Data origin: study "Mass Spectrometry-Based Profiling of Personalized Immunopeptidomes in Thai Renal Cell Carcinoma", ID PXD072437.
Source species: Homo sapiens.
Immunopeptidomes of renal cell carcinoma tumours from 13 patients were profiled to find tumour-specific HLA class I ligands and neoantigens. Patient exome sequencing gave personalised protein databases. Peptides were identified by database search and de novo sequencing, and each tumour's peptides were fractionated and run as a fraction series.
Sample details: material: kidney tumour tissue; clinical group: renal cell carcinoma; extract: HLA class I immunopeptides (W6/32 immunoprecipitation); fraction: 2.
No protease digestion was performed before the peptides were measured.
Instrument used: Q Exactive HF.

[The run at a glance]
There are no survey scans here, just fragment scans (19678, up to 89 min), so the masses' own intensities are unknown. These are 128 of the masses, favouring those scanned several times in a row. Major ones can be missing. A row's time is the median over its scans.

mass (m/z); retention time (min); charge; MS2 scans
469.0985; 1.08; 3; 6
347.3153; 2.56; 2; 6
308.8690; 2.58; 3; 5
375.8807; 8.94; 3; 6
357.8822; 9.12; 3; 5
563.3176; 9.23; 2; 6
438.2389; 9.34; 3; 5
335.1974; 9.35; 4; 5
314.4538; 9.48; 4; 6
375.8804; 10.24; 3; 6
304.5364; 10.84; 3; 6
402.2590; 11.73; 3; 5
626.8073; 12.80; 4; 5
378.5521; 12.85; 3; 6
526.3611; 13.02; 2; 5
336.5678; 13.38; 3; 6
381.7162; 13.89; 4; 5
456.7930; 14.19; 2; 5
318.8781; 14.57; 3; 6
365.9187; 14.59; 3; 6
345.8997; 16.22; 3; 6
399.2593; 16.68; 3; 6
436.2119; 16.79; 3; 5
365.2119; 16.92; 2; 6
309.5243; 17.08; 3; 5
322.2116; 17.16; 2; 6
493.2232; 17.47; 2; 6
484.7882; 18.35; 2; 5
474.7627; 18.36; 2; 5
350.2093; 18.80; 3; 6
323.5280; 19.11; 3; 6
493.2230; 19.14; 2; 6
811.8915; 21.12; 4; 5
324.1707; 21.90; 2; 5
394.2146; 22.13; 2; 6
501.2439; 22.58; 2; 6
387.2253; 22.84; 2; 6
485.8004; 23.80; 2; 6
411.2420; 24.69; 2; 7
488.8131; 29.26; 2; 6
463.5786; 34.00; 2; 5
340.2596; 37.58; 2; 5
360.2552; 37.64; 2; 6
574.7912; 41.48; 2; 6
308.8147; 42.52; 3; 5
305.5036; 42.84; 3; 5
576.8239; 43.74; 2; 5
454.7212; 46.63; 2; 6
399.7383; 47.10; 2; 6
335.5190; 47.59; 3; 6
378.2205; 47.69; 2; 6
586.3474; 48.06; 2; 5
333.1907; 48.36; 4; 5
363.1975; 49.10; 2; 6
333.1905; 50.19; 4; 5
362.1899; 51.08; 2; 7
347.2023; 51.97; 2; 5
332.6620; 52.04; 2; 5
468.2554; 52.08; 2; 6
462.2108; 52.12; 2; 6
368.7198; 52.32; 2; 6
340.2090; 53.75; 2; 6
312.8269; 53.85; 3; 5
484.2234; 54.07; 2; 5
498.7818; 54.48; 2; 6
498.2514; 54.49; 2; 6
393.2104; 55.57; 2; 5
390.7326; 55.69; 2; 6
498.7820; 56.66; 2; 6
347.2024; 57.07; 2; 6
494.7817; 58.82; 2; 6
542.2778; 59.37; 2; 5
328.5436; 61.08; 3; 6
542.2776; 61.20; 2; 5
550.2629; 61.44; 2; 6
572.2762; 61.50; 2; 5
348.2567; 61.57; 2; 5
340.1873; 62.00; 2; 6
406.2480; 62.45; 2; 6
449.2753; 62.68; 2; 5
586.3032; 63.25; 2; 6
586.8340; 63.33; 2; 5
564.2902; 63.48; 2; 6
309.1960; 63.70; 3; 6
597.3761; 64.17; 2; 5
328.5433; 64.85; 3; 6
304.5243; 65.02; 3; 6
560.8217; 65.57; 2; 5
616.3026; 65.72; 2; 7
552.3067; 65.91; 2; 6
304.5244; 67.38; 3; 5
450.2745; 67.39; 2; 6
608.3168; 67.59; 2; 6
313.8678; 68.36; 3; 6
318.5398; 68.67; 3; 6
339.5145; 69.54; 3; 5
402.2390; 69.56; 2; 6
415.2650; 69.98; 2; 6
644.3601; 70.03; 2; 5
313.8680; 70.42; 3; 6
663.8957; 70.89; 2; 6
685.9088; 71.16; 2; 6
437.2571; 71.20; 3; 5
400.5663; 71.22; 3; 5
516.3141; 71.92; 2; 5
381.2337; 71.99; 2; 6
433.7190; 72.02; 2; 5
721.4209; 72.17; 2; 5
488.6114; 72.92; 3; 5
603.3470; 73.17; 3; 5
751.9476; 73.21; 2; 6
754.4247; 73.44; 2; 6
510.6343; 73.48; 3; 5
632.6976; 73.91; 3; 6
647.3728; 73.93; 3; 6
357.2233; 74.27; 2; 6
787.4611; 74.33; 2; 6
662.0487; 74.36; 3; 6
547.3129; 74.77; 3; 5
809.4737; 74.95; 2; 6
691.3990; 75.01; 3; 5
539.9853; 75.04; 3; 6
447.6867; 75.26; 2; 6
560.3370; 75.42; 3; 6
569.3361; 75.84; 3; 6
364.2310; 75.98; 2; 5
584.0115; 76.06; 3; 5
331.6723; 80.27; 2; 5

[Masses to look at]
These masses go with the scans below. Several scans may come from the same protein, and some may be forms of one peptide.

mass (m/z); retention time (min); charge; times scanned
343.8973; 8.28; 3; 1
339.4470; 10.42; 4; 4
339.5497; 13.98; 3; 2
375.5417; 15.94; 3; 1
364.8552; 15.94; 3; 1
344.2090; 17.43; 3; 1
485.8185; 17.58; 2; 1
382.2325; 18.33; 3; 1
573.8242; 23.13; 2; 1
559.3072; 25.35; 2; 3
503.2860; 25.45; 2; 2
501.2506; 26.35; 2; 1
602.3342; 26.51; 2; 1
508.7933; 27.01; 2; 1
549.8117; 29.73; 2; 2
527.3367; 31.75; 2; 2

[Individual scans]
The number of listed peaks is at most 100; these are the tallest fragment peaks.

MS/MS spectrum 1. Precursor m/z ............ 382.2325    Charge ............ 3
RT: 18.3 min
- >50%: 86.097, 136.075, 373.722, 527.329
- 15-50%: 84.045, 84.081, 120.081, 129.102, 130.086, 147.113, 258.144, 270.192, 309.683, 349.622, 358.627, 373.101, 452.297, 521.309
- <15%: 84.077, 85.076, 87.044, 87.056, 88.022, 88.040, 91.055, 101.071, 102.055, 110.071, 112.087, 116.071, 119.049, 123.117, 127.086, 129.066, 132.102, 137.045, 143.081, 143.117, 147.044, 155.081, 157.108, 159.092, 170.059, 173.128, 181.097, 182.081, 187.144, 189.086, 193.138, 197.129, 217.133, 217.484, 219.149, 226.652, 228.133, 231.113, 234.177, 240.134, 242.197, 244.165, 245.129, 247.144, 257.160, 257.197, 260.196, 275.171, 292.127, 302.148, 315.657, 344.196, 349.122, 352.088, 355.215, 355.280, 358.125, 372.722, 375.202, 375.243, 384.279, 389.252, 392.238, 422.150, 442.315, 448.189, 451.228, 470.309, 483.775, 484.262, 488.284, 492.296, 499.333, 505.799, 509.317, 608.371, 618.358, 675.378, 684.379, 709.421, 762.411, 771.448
Match: RILSGPFVQK
Est. probability: 99%
Other contenders: none close
Marked peaks: 147.113 [y1], 275.171 [y2], 521.309 [y4], 618.358 [y5], 309.683 [y5^2+], 675.378 [y6], 762.411 [y7], 270.192 [b2], 470.309 [b4], 527.329 [b5], 771.448 [b7], 129.102 [y1-18], 130.086 [y1-17], 257.160 [y2-18], 258.144 [y2-17], 127.086 [b2-17^2+], 452.297 [b4-18], 226.652 [b4-18^2+], 509.317 [b5-18], 242.197 [a2], 355.280 [a3], 442.315 [a4], 499.333 [a5], 302.148 [int(GPF)], 344.196 [int(PFV)], 375.202 [int(FVQ)], 84.045 [imm(Q-17)], 84.081 [imm(K-17)], 86.097 [imm(L/I)], 101.071 [imm(Q)], 112.087 [imm(R-17)], 120.081 [imm(F)]

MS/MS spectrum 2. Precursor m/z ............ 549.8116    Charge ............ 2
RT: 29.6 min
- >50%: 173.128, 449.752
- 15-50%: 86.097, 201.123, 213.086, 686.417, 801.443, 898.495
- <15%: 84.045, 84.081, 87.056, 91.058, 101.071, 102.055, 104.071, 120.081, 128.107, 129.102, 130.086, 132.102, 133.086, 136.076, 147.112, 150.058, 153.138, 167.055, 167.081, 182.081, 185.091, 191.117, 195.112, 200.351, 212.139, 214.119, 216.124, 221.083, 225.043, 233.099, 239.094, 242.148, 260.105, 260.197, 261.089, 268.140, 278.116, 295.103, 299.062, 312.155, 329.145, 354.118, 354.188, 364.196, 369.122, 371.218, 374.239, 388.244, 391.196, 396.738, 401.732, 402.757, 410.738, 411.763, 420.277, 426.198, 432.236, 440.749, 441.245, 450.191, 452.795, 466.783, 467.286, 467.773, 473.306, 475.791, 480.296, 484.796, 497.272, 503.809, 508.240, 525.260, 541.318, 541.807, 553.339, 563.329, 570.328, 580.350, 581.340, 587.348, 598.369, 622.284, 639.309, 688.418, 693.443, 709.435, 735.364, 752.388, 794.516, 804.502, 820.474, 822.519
Match: SIPDVNVNLK
Est. probability: 99%
Other contenders: none close
Marked peaks: 147.112 [y1], 260.197 [y2], 374.239 [y3], 473.306 [y4], 587.348 [y5], 686.417 [y6], 801.443 [y7], 898.495 [y8], 449.752 [y8^2+], 201.123 [b2], 129.102 [y1-18], 130.086 [y1-17], 570.328 [y5-17], 440.749 [y8-18^2+], 173.128 [a2], 185.091 [int(PD-28)], 213.086 [int(PD)], 214.119 [int(VN)], 312.155 [int(PDV)], 329.145 [int(DVN)], 426.198 [int(PDVN)], 441.245 [int(NVNL)], 639.309 [int(PDVNVN)], 84.081 [imm(K-17)], 86.097 [imm(L/I)], 87.056 [imm(N)]

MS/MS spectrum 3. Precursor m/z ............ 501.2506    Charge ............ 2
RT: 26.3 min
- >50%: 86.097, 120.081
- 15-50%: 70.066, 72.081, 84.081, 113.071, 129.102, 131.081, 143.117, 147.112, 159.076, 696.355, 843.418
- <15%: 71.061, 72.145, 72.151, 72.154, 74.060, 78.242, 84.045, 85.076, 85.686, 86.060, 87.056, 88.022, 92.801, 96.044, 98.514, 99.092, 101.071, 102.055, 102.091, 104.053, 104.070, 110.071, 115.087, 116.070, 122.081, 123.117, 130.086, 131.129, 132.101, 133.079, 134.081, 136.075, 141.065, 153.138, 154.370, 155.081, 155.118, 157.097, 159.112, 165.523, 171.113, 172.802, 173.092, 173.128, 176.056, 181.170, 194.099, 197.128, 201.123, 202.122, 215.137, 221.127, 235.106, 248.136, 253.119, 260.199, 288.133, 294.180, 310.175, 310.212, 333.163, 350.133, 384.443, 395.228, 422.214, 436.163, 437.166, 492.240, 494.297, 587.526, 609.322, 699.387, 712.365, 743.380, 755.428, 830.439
Match: GTFSDVTFK
Est. probability: 99%
Other contenders: none close
Marked peaks: 147.112 [y1], 294.180 [y2], 395.228 [y3], 494.297 [y4], 609.322 [y5], 696.355 [y6], 843.418 [y7], 422.214 [y7^2+], 159.076 [b2], 129.102 [y1-18], 130.086 [y1-17], 141.065 [b2-18], 288.133 [b3-18], 131.081 [a2], 492.240 [prec-18^2+], 350.133 [int(FSD)], 72.081 [imm(V)], 74.060 [imm(T)], 84.081 [imm(K-17)], 120.081 [imm(F)]

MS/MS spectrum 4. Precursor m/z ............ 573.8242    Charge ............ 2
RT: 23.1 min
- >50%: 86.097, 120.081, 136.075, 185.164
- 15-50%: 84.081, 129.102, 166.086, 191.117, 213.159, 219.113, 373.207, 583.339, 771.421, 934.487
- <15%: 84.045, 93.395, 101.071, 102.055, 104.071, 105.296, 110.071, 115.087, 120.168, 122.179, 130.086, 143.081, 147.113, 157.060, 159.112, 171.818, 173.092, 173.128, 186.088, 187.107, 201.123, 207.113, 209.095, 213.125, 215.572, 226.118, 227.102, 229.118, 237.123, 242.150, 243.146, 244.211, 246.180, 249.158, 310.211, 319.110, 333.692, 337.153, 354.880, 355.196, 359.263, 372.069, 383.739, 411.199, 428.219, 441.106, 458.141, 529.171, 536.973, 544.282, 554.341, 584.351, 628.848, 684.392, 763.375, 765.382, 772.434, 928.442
Match: VIYSTPLPEK
Est. probability: 99%
Other contenders: none close
Marked peaks: 147.113 [y1], 373.207 [y3], 583.339 [y5], 684.392 [y6], 771.421 [y7], 934.487 [y8], 213.159 [b2], 129.102 [y1-18], 130.086 [y1-17], 355.196 [y3-18], 333.692 [y6-18^2+], 185.164 [a2], 227.102 [int(PE)], 84.045 [imm(E-18)], 84.081 [imm(K-17)], 86.097 [imm(L/I)], 102.055 [imm(E)], 136.075 [imm(Y)]

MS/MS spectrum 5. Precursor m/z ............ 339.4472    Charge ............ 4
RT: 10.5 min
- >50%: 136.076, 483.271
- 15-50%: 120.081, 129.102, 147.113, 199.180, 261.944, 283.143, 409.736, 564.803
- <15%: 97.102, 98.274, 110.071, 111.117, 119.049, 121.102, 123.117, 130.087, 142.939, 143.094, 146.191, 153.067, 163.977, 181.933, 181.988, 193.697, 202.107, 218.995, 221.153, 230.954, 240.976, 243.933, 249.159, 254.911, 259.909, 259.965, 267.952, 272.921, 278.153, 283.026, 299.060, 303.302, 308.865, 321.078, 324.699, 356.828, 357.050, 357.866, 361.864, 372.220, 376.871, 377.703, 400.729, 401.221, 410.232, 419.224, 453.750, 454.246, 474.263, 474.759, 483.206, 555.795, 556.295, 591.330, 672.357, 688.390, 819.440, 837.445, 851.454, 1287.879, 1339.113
Match: IIYFARKANMK
Est. probability: 99%
Other contenders: none close
Marked peaks: 147.113 [y1], 278.153 [y2], 591.330 [y5], 409.736 [y7^2+], 483.271 [y8^2+], 564.803 [y9^2+], 376.871 [y9^3+], 129.102 [y1-18], 130.087 [y1-17], 401.221 [y7-17^2+], 474.759 [y8-17^2+], 556.295 [y9-17^2+], 199.180 [a2], 120.081 [imm(F)], 136.076 [imm(Y)]

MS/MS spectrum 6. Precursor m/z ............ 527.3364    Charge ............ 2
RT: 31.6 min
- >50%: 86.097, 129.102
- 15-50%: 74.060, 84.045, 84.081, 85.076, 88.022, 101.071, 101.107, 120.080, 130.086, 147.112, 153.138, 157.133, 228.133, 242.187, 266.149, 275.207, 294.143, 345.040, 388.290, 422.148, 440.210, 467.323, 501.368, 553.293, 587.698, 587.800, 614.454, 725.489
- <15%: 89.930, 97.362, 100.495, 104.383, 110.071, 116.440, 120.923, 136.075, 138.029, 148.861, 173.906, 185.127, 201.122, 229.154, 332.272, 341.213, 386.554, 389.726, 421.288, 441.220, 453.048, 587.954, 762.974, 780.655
Match: [Gln->pyro-Glu]-QTVQLLIKK
Est. probability: 99%
Other contenders: none close
Marked peaks: 147.112 [y1], 275.207 [y2], 388.290 [y3], 501.368 [y4], 614.454 [y5], 421.288 [y7^2+], 440.210 [b4], 553.293 [b5], 129.102 [y1-18], 130.086 [y1-17], 725.489 [y6-17], 294.143 [b3-18], 84.045 [a1], 341.213 [int(VQL)], 74.060 [imm(T)], 84.081 [imm(K-17)], 86.097 [imm(L/I)], 101.071 [imm(Q)], 101.107 [imm(K)]

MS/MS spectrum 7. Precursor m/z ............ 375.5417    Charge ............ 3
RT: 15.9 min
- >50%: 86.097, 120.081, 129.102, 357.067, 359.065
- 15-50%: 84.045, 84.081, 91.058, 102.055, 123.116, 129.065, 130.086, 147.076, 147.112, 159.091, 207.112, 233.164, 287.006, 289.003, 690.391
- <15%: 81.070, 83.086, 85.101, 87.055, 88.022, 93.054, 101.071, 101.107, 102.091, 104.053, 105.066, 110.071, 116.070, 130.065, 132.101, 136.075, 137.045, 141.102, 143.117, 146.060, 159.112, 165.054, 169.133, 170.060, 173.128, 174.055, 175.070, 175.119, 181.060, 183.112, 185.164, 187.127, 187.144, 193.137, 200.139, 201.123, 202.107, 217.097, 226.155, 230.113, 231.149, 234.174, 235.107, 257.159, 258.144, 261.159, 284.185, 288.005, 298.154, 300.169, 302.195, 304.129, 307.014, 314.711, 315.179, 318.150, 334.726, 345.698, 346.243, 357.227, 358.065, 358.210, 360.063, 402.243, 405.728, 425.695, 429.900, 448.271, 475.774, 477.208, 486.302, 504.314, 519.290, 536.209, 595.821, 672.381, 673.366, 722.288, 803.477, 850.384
Match: SSFLWKTQK
Est. probability: 99%
Other contenders: none close
Marked peaks: 147.112 [y1], 504.314 [y4], 690.391 [y5], 345.698 [y5^2+], 803.477 [y6], 402.243 [y6^2+], 475.774 [y7^2+], 519.290 [y8^2+], 175.070 [b2], 129.102 [y1-18], 130.086 [y1-17], 257.159 [y2-18], 258.144 [y2-17], 358.210 [y3-18], 486.302 [y4-18], 672.381 [y5-18], 673.366 [y5-17], 304.129 [b3-18], 147.076 [a2], 84.045 [imm(Q-17)], 84.081 [imm(K-17)], 86.097 [imm(L/I)], 101.071 [imm(Q)], 101.107 [imm(K)], 120.081 [imm(F)], 159.091 [imm(W)]

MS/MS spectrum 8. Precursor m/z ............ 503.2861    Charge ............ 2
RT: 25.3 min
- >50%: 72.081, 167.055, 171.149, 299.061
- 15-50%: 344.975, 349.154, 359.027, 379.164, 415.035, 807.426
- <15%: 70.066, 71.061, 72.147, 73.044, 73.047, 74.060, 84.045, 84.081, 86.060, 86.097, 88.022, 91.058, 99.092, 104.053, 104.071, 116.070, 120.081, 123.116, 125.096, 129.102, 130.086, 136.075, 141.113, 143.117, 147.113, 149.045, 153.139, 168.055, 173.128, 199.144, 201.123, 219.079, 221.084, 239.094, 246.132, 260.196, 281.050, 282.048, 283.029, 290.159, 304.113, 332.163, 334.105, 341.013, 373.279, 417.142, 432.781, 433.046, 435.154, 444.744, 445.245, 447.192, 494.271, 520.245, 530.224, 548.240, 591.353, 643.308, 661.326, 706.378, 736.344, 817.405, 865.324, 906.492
Match: VVTDSMLIK
Est. probability: 99%
Other contenders: none close
Marked peaks: 147.113 [y1], 260.196 [y2], 373.279 [y3], 591.353 [y5], 706.378 [y6], 807.426 [y7], 906.492 [y8], 199.144 [b2], 129.102 [y1-18], 130.086 [y1-17], 444.744 [y8-18^2+], 171.149 [a2], 304.113 [int(TDS)], 332.163 [int(SML)], 334.105 [int(DSM)], 435.154 [int(TDSM)], 445.245 [int(SMLI)], 447.192 [int(DSML)], 72.081 [imm(V)], 74.060 [imm(T)], 84.081 [imm(K-17)], 86.097 [imm(L/I)], 104.053 [imm(M)]

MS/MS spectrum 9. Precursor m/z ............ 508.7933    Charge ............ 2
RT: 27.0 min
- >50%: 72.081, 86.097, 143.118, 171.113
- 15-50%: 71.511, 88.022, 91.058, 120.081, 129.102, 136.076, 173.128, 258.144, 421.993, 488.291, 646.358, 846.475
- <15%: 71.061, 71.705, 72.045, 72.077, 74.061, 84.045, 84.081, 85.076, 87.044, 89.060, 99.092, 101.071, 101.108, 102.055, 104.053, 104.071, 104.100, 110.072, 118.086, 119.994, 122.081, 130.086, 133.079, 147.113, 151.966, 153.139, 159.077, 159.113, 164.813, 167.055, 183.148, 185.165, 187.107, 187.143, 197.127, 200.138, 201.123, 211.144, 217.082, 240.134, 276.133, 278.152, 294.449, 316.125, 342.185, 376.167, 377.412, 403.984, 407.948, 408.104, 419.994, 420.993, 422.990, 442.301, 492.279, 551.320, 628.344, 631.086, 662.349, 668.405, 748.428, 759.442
Match: AVSLGTPIMK
Est. probability: 99%
Other contenders: none close
Marked peaks: 147.113 [y1], 278.152 [y2], 488.291 [y4], 646.358 [y6], 759.442 [y7], 846.475 [y8], 171.113 [b2], 258.144 [b3], 129.102 [y1-18], 130.086 [y1-17], 628.344 [y6-18], 240.134 [b3-18], 143.118 [a2], 159.077 [int(GT)], 159.113 [int(VS-28)], 173.128 [int(SL-28)], 183.148 [int(PI-28)], 187.107 [int(VS)], 201.123 [int(SL)], 211.144 [int(PI)], 342.185 [int(PIM)], 72.081 [imm(V)], 74.061 [imm(T)], 84.081 [imm(K-17)], 86.097 [imm(L/I)], 101.108 [imm(K)], 104.053 [imm(M)]

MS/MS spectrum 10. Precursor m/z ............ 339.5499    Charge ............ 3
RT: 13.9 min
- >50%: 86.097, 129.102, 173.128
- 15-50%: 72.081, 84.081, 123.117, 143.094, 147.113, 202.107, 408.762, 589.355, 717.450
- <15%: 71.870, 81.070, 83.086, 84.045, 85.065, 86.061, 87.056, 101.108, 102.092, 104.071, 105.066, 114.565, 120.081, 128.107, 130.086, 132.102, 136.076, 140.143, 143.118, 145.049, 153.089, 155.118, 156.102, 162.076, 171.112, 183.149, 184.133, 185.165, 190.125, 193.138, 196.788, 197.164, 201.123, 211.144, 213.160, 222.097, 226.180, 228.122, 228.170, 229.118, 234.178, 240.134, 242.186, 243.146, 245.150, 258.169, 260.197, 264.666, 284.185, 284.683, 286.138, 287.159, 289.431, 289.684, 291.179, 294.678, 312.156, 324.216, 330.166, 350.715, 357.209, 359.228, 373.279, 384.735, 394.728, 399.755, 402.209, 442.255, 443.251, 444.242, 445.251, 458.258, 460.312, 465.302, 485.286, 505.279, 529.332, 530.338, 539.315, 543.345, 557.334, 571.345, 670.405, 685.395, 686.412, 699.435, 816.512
Match: KEVLSSILK
Est. probability: 95%
Other contenders: none close
Marked peaks: 147.113 [y1], 260.197 [y2], 373.279 [y3], 460.312 [y4], 357.209 [b3], 557.334 [b5], 129.102 [y1-18], 130.086 [y1-17], 242.186 [y2-18], 529.332 [y5-18], 240.134 [b2-18], 539.315 [b5-18], 101.108 [a1], 72.081 [imm(V)], 84.045 [imm(E-18)], 84.081 [imm(K-17)], 86.097 [imm(L/I)]

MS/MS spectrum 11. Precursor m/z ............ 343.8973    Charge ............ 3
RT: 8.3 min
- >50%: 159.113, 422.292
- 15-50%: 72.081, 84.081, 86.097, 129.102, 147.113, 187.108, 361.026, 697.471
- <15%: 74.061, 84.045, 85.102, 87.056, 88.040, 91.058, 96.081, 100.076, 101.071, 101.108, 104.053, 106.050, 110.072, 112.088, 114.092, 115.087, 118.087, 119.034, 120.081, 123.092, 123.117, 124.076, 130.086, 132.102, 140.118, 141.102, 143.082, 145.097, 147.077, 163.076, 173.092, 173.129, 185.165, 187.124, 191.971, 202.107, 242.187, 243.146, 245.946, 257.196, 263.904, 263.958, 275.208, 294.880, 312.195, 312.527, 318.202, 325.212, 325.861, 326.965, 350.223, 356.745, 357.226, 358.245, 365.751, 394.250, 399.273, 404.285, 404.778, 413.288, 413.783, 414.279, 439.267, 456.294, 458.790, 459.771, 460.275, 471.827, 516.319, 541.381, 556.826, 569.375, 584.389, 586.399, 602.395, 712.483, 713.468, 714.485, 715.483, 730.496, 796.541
Match: SVISRVLKK
Est. probability: 80%
Other contenders: something unlisted (20%)
Marked peaks: 147.113 [y1], 74.061 [y1^2+], 275.208 [y2], 730.496 [y6], 365.751 [y6^2+], 422.292 [y7^2+], 471.827 [y8^2+], 187.108 [b2], 129.102 [y1-18], 130.086 [y1-17], 257.196 [y2-18], 712.483 [y6-18], 713.468 [y6-17], 356.745 [y6-18^2+], 413.288 [y7-18^2+], 413.783 [y7-17^2+], 159.113 [a2], 242.187 [int(LK)], 357.226 [int(ISR)], 456.294 [int(VISR)], 72.081 [imm(V)], 84.081 [imm(K-17)], 86.097 [imm(L/I)], 101.108 [imm(K)], 112.088 [imm(R-17)]

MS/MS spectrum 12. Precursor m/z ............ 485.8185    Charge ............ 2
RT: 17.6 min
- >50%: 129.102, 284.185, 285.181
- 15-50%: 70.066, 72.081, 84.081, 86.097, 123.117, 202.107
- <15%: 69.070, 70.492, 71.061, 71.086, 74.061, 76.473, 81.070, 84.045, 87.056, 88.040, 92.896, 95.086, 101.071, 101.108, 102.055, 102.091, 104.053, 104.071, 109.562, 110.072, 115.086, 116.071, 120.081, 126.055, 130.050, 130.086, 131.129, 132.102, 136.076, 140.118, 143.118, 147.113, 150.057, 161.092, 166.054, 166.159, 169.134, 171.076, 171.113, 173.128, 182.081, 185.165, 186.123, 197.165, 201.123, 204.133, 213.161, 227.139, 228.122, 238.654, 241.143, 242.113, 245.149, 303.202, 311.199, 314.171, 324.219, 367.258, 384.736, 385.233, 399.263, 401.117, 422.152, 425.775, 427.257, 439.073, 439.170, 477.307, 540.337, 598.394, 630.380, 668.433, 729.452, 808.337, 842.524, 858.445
Match: KIVDVIVGK
Est. probability: 99%
Other contenders: none close
Marked peaks: 147.113 [y1], 204.133 [y2], 303.202 [y3], 630.380 [y6], 729.452 [y7], 842.524 [y8], 668.433 [b6], 129.102 [y1-18], 130.086 [y1-17], 186.123 [y2-18], 399.263 [y4-17], 101.108 [a1], 477.307 [prec-17^2+], 72.081 [imm(V)], 84.081 [imm(K-17)], 86.097 [imm(L/I)], 88.040 [imm(D)]

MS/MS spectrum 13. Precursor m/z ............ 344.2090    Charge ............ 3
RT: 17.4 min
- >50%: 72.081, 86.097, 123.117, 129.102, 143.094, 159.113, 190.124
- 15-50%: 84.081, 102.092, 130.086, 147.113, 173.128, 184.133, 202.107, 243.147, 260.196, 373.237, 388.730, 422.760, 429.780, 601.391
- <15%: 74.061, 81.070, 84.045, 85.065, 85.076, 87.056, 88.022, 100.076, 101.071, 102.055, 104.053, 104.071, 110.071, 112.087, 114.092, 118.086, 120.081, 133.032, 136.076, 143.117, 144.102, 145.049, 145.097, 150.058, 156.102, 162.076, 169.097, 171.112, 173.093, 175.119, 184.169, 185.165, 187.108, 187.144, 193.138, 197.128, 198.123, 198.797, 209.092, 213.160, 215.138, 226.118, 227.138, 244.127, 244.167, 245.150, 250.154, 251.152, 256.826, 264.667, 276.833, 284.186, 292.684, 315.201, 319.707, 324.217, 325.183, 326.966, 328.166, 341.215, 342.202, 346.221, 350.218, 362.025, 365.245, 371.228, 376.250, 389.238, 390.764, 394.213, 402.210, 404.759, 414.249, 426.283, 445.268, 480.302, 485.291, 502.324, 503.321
Match: SVDKVLELK
Est. probability: 99%
Other contenders: none close
Marked peaks: 147.113 [y1], 74.061 [y1^2+], 260.196 [y2], 389.238 [y3], 502.324 [y4], 601.391 [y5], 365.245 [y6^2+], 422.760 [y7^2+], 315.201 [y8^3+], 187.108 [b2], 129.102 [y1-18], 130.086 [y1-17], 371.228 [y3-18], 485.291 [y4-17], 292.684 [y5-17^2+], 414.249 [y7-17^2+], 169.097 [b2-18], 159.113 [a2], 342.202 [int(VLE)], 72.081 [imm(V)], 84.045 [imm(E-18)], 84.081 [imm(K-17)], 86.097 [imm(L/I)], 102.055 [imm(E)]

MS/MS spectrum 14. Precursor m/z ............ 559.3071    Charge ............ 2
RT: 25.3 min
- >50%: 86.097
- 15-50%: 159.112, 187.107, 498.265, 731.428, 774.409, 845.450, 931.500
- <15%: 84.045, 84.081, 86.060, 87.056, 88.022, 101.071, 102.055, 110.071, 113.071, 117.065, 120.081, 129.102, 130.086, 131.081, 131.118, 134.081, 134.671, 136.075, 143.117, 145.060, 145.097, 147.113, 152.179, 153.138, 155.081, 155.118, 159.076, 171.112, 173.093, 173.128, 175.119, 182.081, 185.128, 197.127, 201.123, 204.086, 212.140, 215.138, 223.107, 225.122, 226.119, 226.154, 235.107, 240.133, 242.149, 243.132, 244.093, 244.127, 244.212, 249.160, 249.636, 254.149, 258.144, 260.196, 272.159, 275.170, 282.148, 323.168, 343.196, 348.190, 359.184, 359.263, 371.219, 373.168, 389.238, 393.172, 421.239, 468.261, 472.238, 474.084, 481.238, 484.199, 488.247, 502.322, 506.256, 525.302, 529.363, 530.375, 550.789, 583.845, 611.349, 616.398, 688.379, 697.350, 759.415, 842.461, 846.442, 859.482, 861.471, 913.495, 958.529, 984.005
Match: SVATAADLELK
Est. probability: 99%
Other contenders: none close
Marked peaks: 147.113 [y1], 260.196 [y2], 389.238 [y3], 502.322 [y4], 688.379 [y6], 759.415 [y7], 931.500 [y9], 187.107 [b2], 258.144 [b3], 129.102 [y1-18], 130.086 [y1-17], 842.461 [y8-18], 913.495 [y9-18], 240.133 [b3-18], 159.112 [a2], 550.789 [prec-17^2+], 226.119 [int(ATA-18)], 244.127 [int(ATA)], 254.149 [int(VAT-18)], 272.159 [int(VAT)], 343.196 [int(VATA)], 84.045 [imm(E-18)], 84.081 [imm(K-17)], 86.097 [imm(L/I)], 102.055 [imm(E)]

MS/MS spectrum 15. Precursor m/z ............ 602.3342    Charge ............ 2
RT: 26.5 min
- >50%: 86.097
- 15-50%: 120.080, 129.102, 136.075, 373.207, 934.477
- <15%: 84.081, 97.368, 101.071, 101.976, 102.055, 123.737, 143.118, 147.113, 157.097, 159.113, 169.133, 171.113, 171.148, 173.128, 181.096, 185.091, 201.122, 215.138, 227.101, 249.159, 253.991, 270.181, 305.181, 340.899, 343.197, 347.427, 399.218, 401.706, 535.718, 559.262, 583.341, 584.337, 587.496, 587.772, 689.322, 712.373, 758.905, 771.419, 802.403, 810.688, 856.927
Compared with scan 4, the neutral mass is about 57.02 Da heavier. The peaks in common include that scan's y1, y3, y5, y7 and y8. Moved by the same mass: scan 4's b2 to 270.181 (b3 here).
Match: GVIYSTPLPEK
Est. probability: 99%
Other contenders: none close
Marked peaks: 147.113 [y1], 373.207 [y3], 583.341 [y5], 771.419 [y7], 934.477 [y8], 157.097 [b2], 270.181 [b3], 129.102 [a2], 227.101 [int(PE)], 84.081 [imm(K-17)], 86.097 [imm(L/I)], 102.055 [imm(E)], 136.075 [imm(Y)]

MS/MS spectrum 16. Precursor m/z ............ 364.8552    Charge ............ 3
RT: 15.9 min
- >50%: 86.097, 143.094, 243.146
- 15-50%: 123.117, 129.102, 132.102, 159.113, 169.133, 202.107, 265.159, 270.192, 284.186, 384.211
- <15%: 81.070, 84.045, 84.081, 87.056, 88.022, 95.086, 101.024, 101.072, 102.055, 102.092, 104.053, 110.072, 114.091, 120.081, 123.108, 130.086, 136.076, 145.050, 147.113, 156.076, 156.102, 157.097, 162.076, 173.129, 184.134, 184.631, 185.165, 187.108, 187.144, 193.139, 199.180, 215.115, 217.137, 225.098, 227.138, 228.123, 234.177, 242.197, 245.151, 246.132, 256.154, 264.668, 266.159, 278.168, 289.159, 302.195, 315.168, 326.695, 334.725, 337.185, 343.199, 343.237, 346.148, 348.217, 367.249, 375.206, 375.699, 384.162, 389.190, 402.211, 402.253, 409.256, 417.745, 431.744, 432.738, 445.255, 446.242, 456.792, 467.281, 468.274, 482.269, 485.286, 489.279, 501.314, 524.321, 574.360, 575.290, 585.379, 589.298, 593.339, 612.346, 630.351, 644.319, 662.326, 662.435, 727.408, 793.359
Match: SVLMSGFSHK
Est. probability: 95%
Other contenders: none close
Marked peaks: 147.113 [y1], 662.326 [y6], 793.359 [y7], 187.108 [b2], 575.290 [b6], 129.102 [y1-18], 130.086 [y1-17], 644.319 [y6-18], 159.113 [a2], 84.081 [imm(K-17)], 86.097 [imm(L/I)], 104.053 [imm(M)], 110.072 [imm(H)], 120.081 [imm(F)]

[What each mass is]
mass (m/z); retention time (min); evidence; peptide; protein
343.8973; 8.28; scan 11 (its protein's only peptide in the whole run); SVISRVLKK (uncertain); RGL2, if the peptide is right (rests on one peptide)
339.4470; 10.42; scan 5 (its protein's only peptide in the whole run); IIYFARKANMK; VCAM1 (rests on one peptide)
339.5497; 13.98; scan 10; KEVLSSILK; VIRMA
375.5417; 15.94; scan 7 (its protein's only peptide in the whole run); SSFLWKTQK; AMACR (rests on one peptide)
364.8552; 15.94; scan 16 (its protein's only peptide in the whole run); SVLMSGFSHK; AMPD2 (rests on one peptide)
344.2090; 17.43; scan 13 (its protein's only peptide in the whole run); SVDKVLELK; HNRNPDL (rests on one peptide)
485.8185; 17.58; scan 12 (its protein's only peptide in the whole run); KIVDVIVGK; MSL3 (rests on one peptide)
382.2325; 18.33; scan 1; RILSGPFVQK; GART
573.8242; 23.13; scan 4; VIYSTPLPEK; KLF3
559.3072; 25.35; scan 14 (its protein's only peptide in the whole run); SVATAADLELK; ECPAS (rests on one peptide)
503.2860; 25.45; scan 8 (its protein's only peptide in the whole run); VVTDSMLIK; SLC67A1 (rests on one peptide)
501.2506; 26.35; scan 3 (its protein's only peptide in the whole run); GTFSDVTFK; RHOBTB1 (rests on one peptide)
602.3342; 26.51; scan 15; GVIYSTPLPEK; KLF3
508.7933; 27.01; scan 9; AVSLGTPIMK; ECT2
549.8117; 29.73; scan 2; SIPDVNVNLK; AHNAK
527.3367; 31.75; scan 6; [Gln->pyro-Glu]-QTVQLLIKK; SPTBN1

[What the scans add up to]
- Scans 4 and 15: 2 peptides of Krueppel-like factor 3 (KLF3, P57682). These scans cover residues 35-45 of its 345 residues.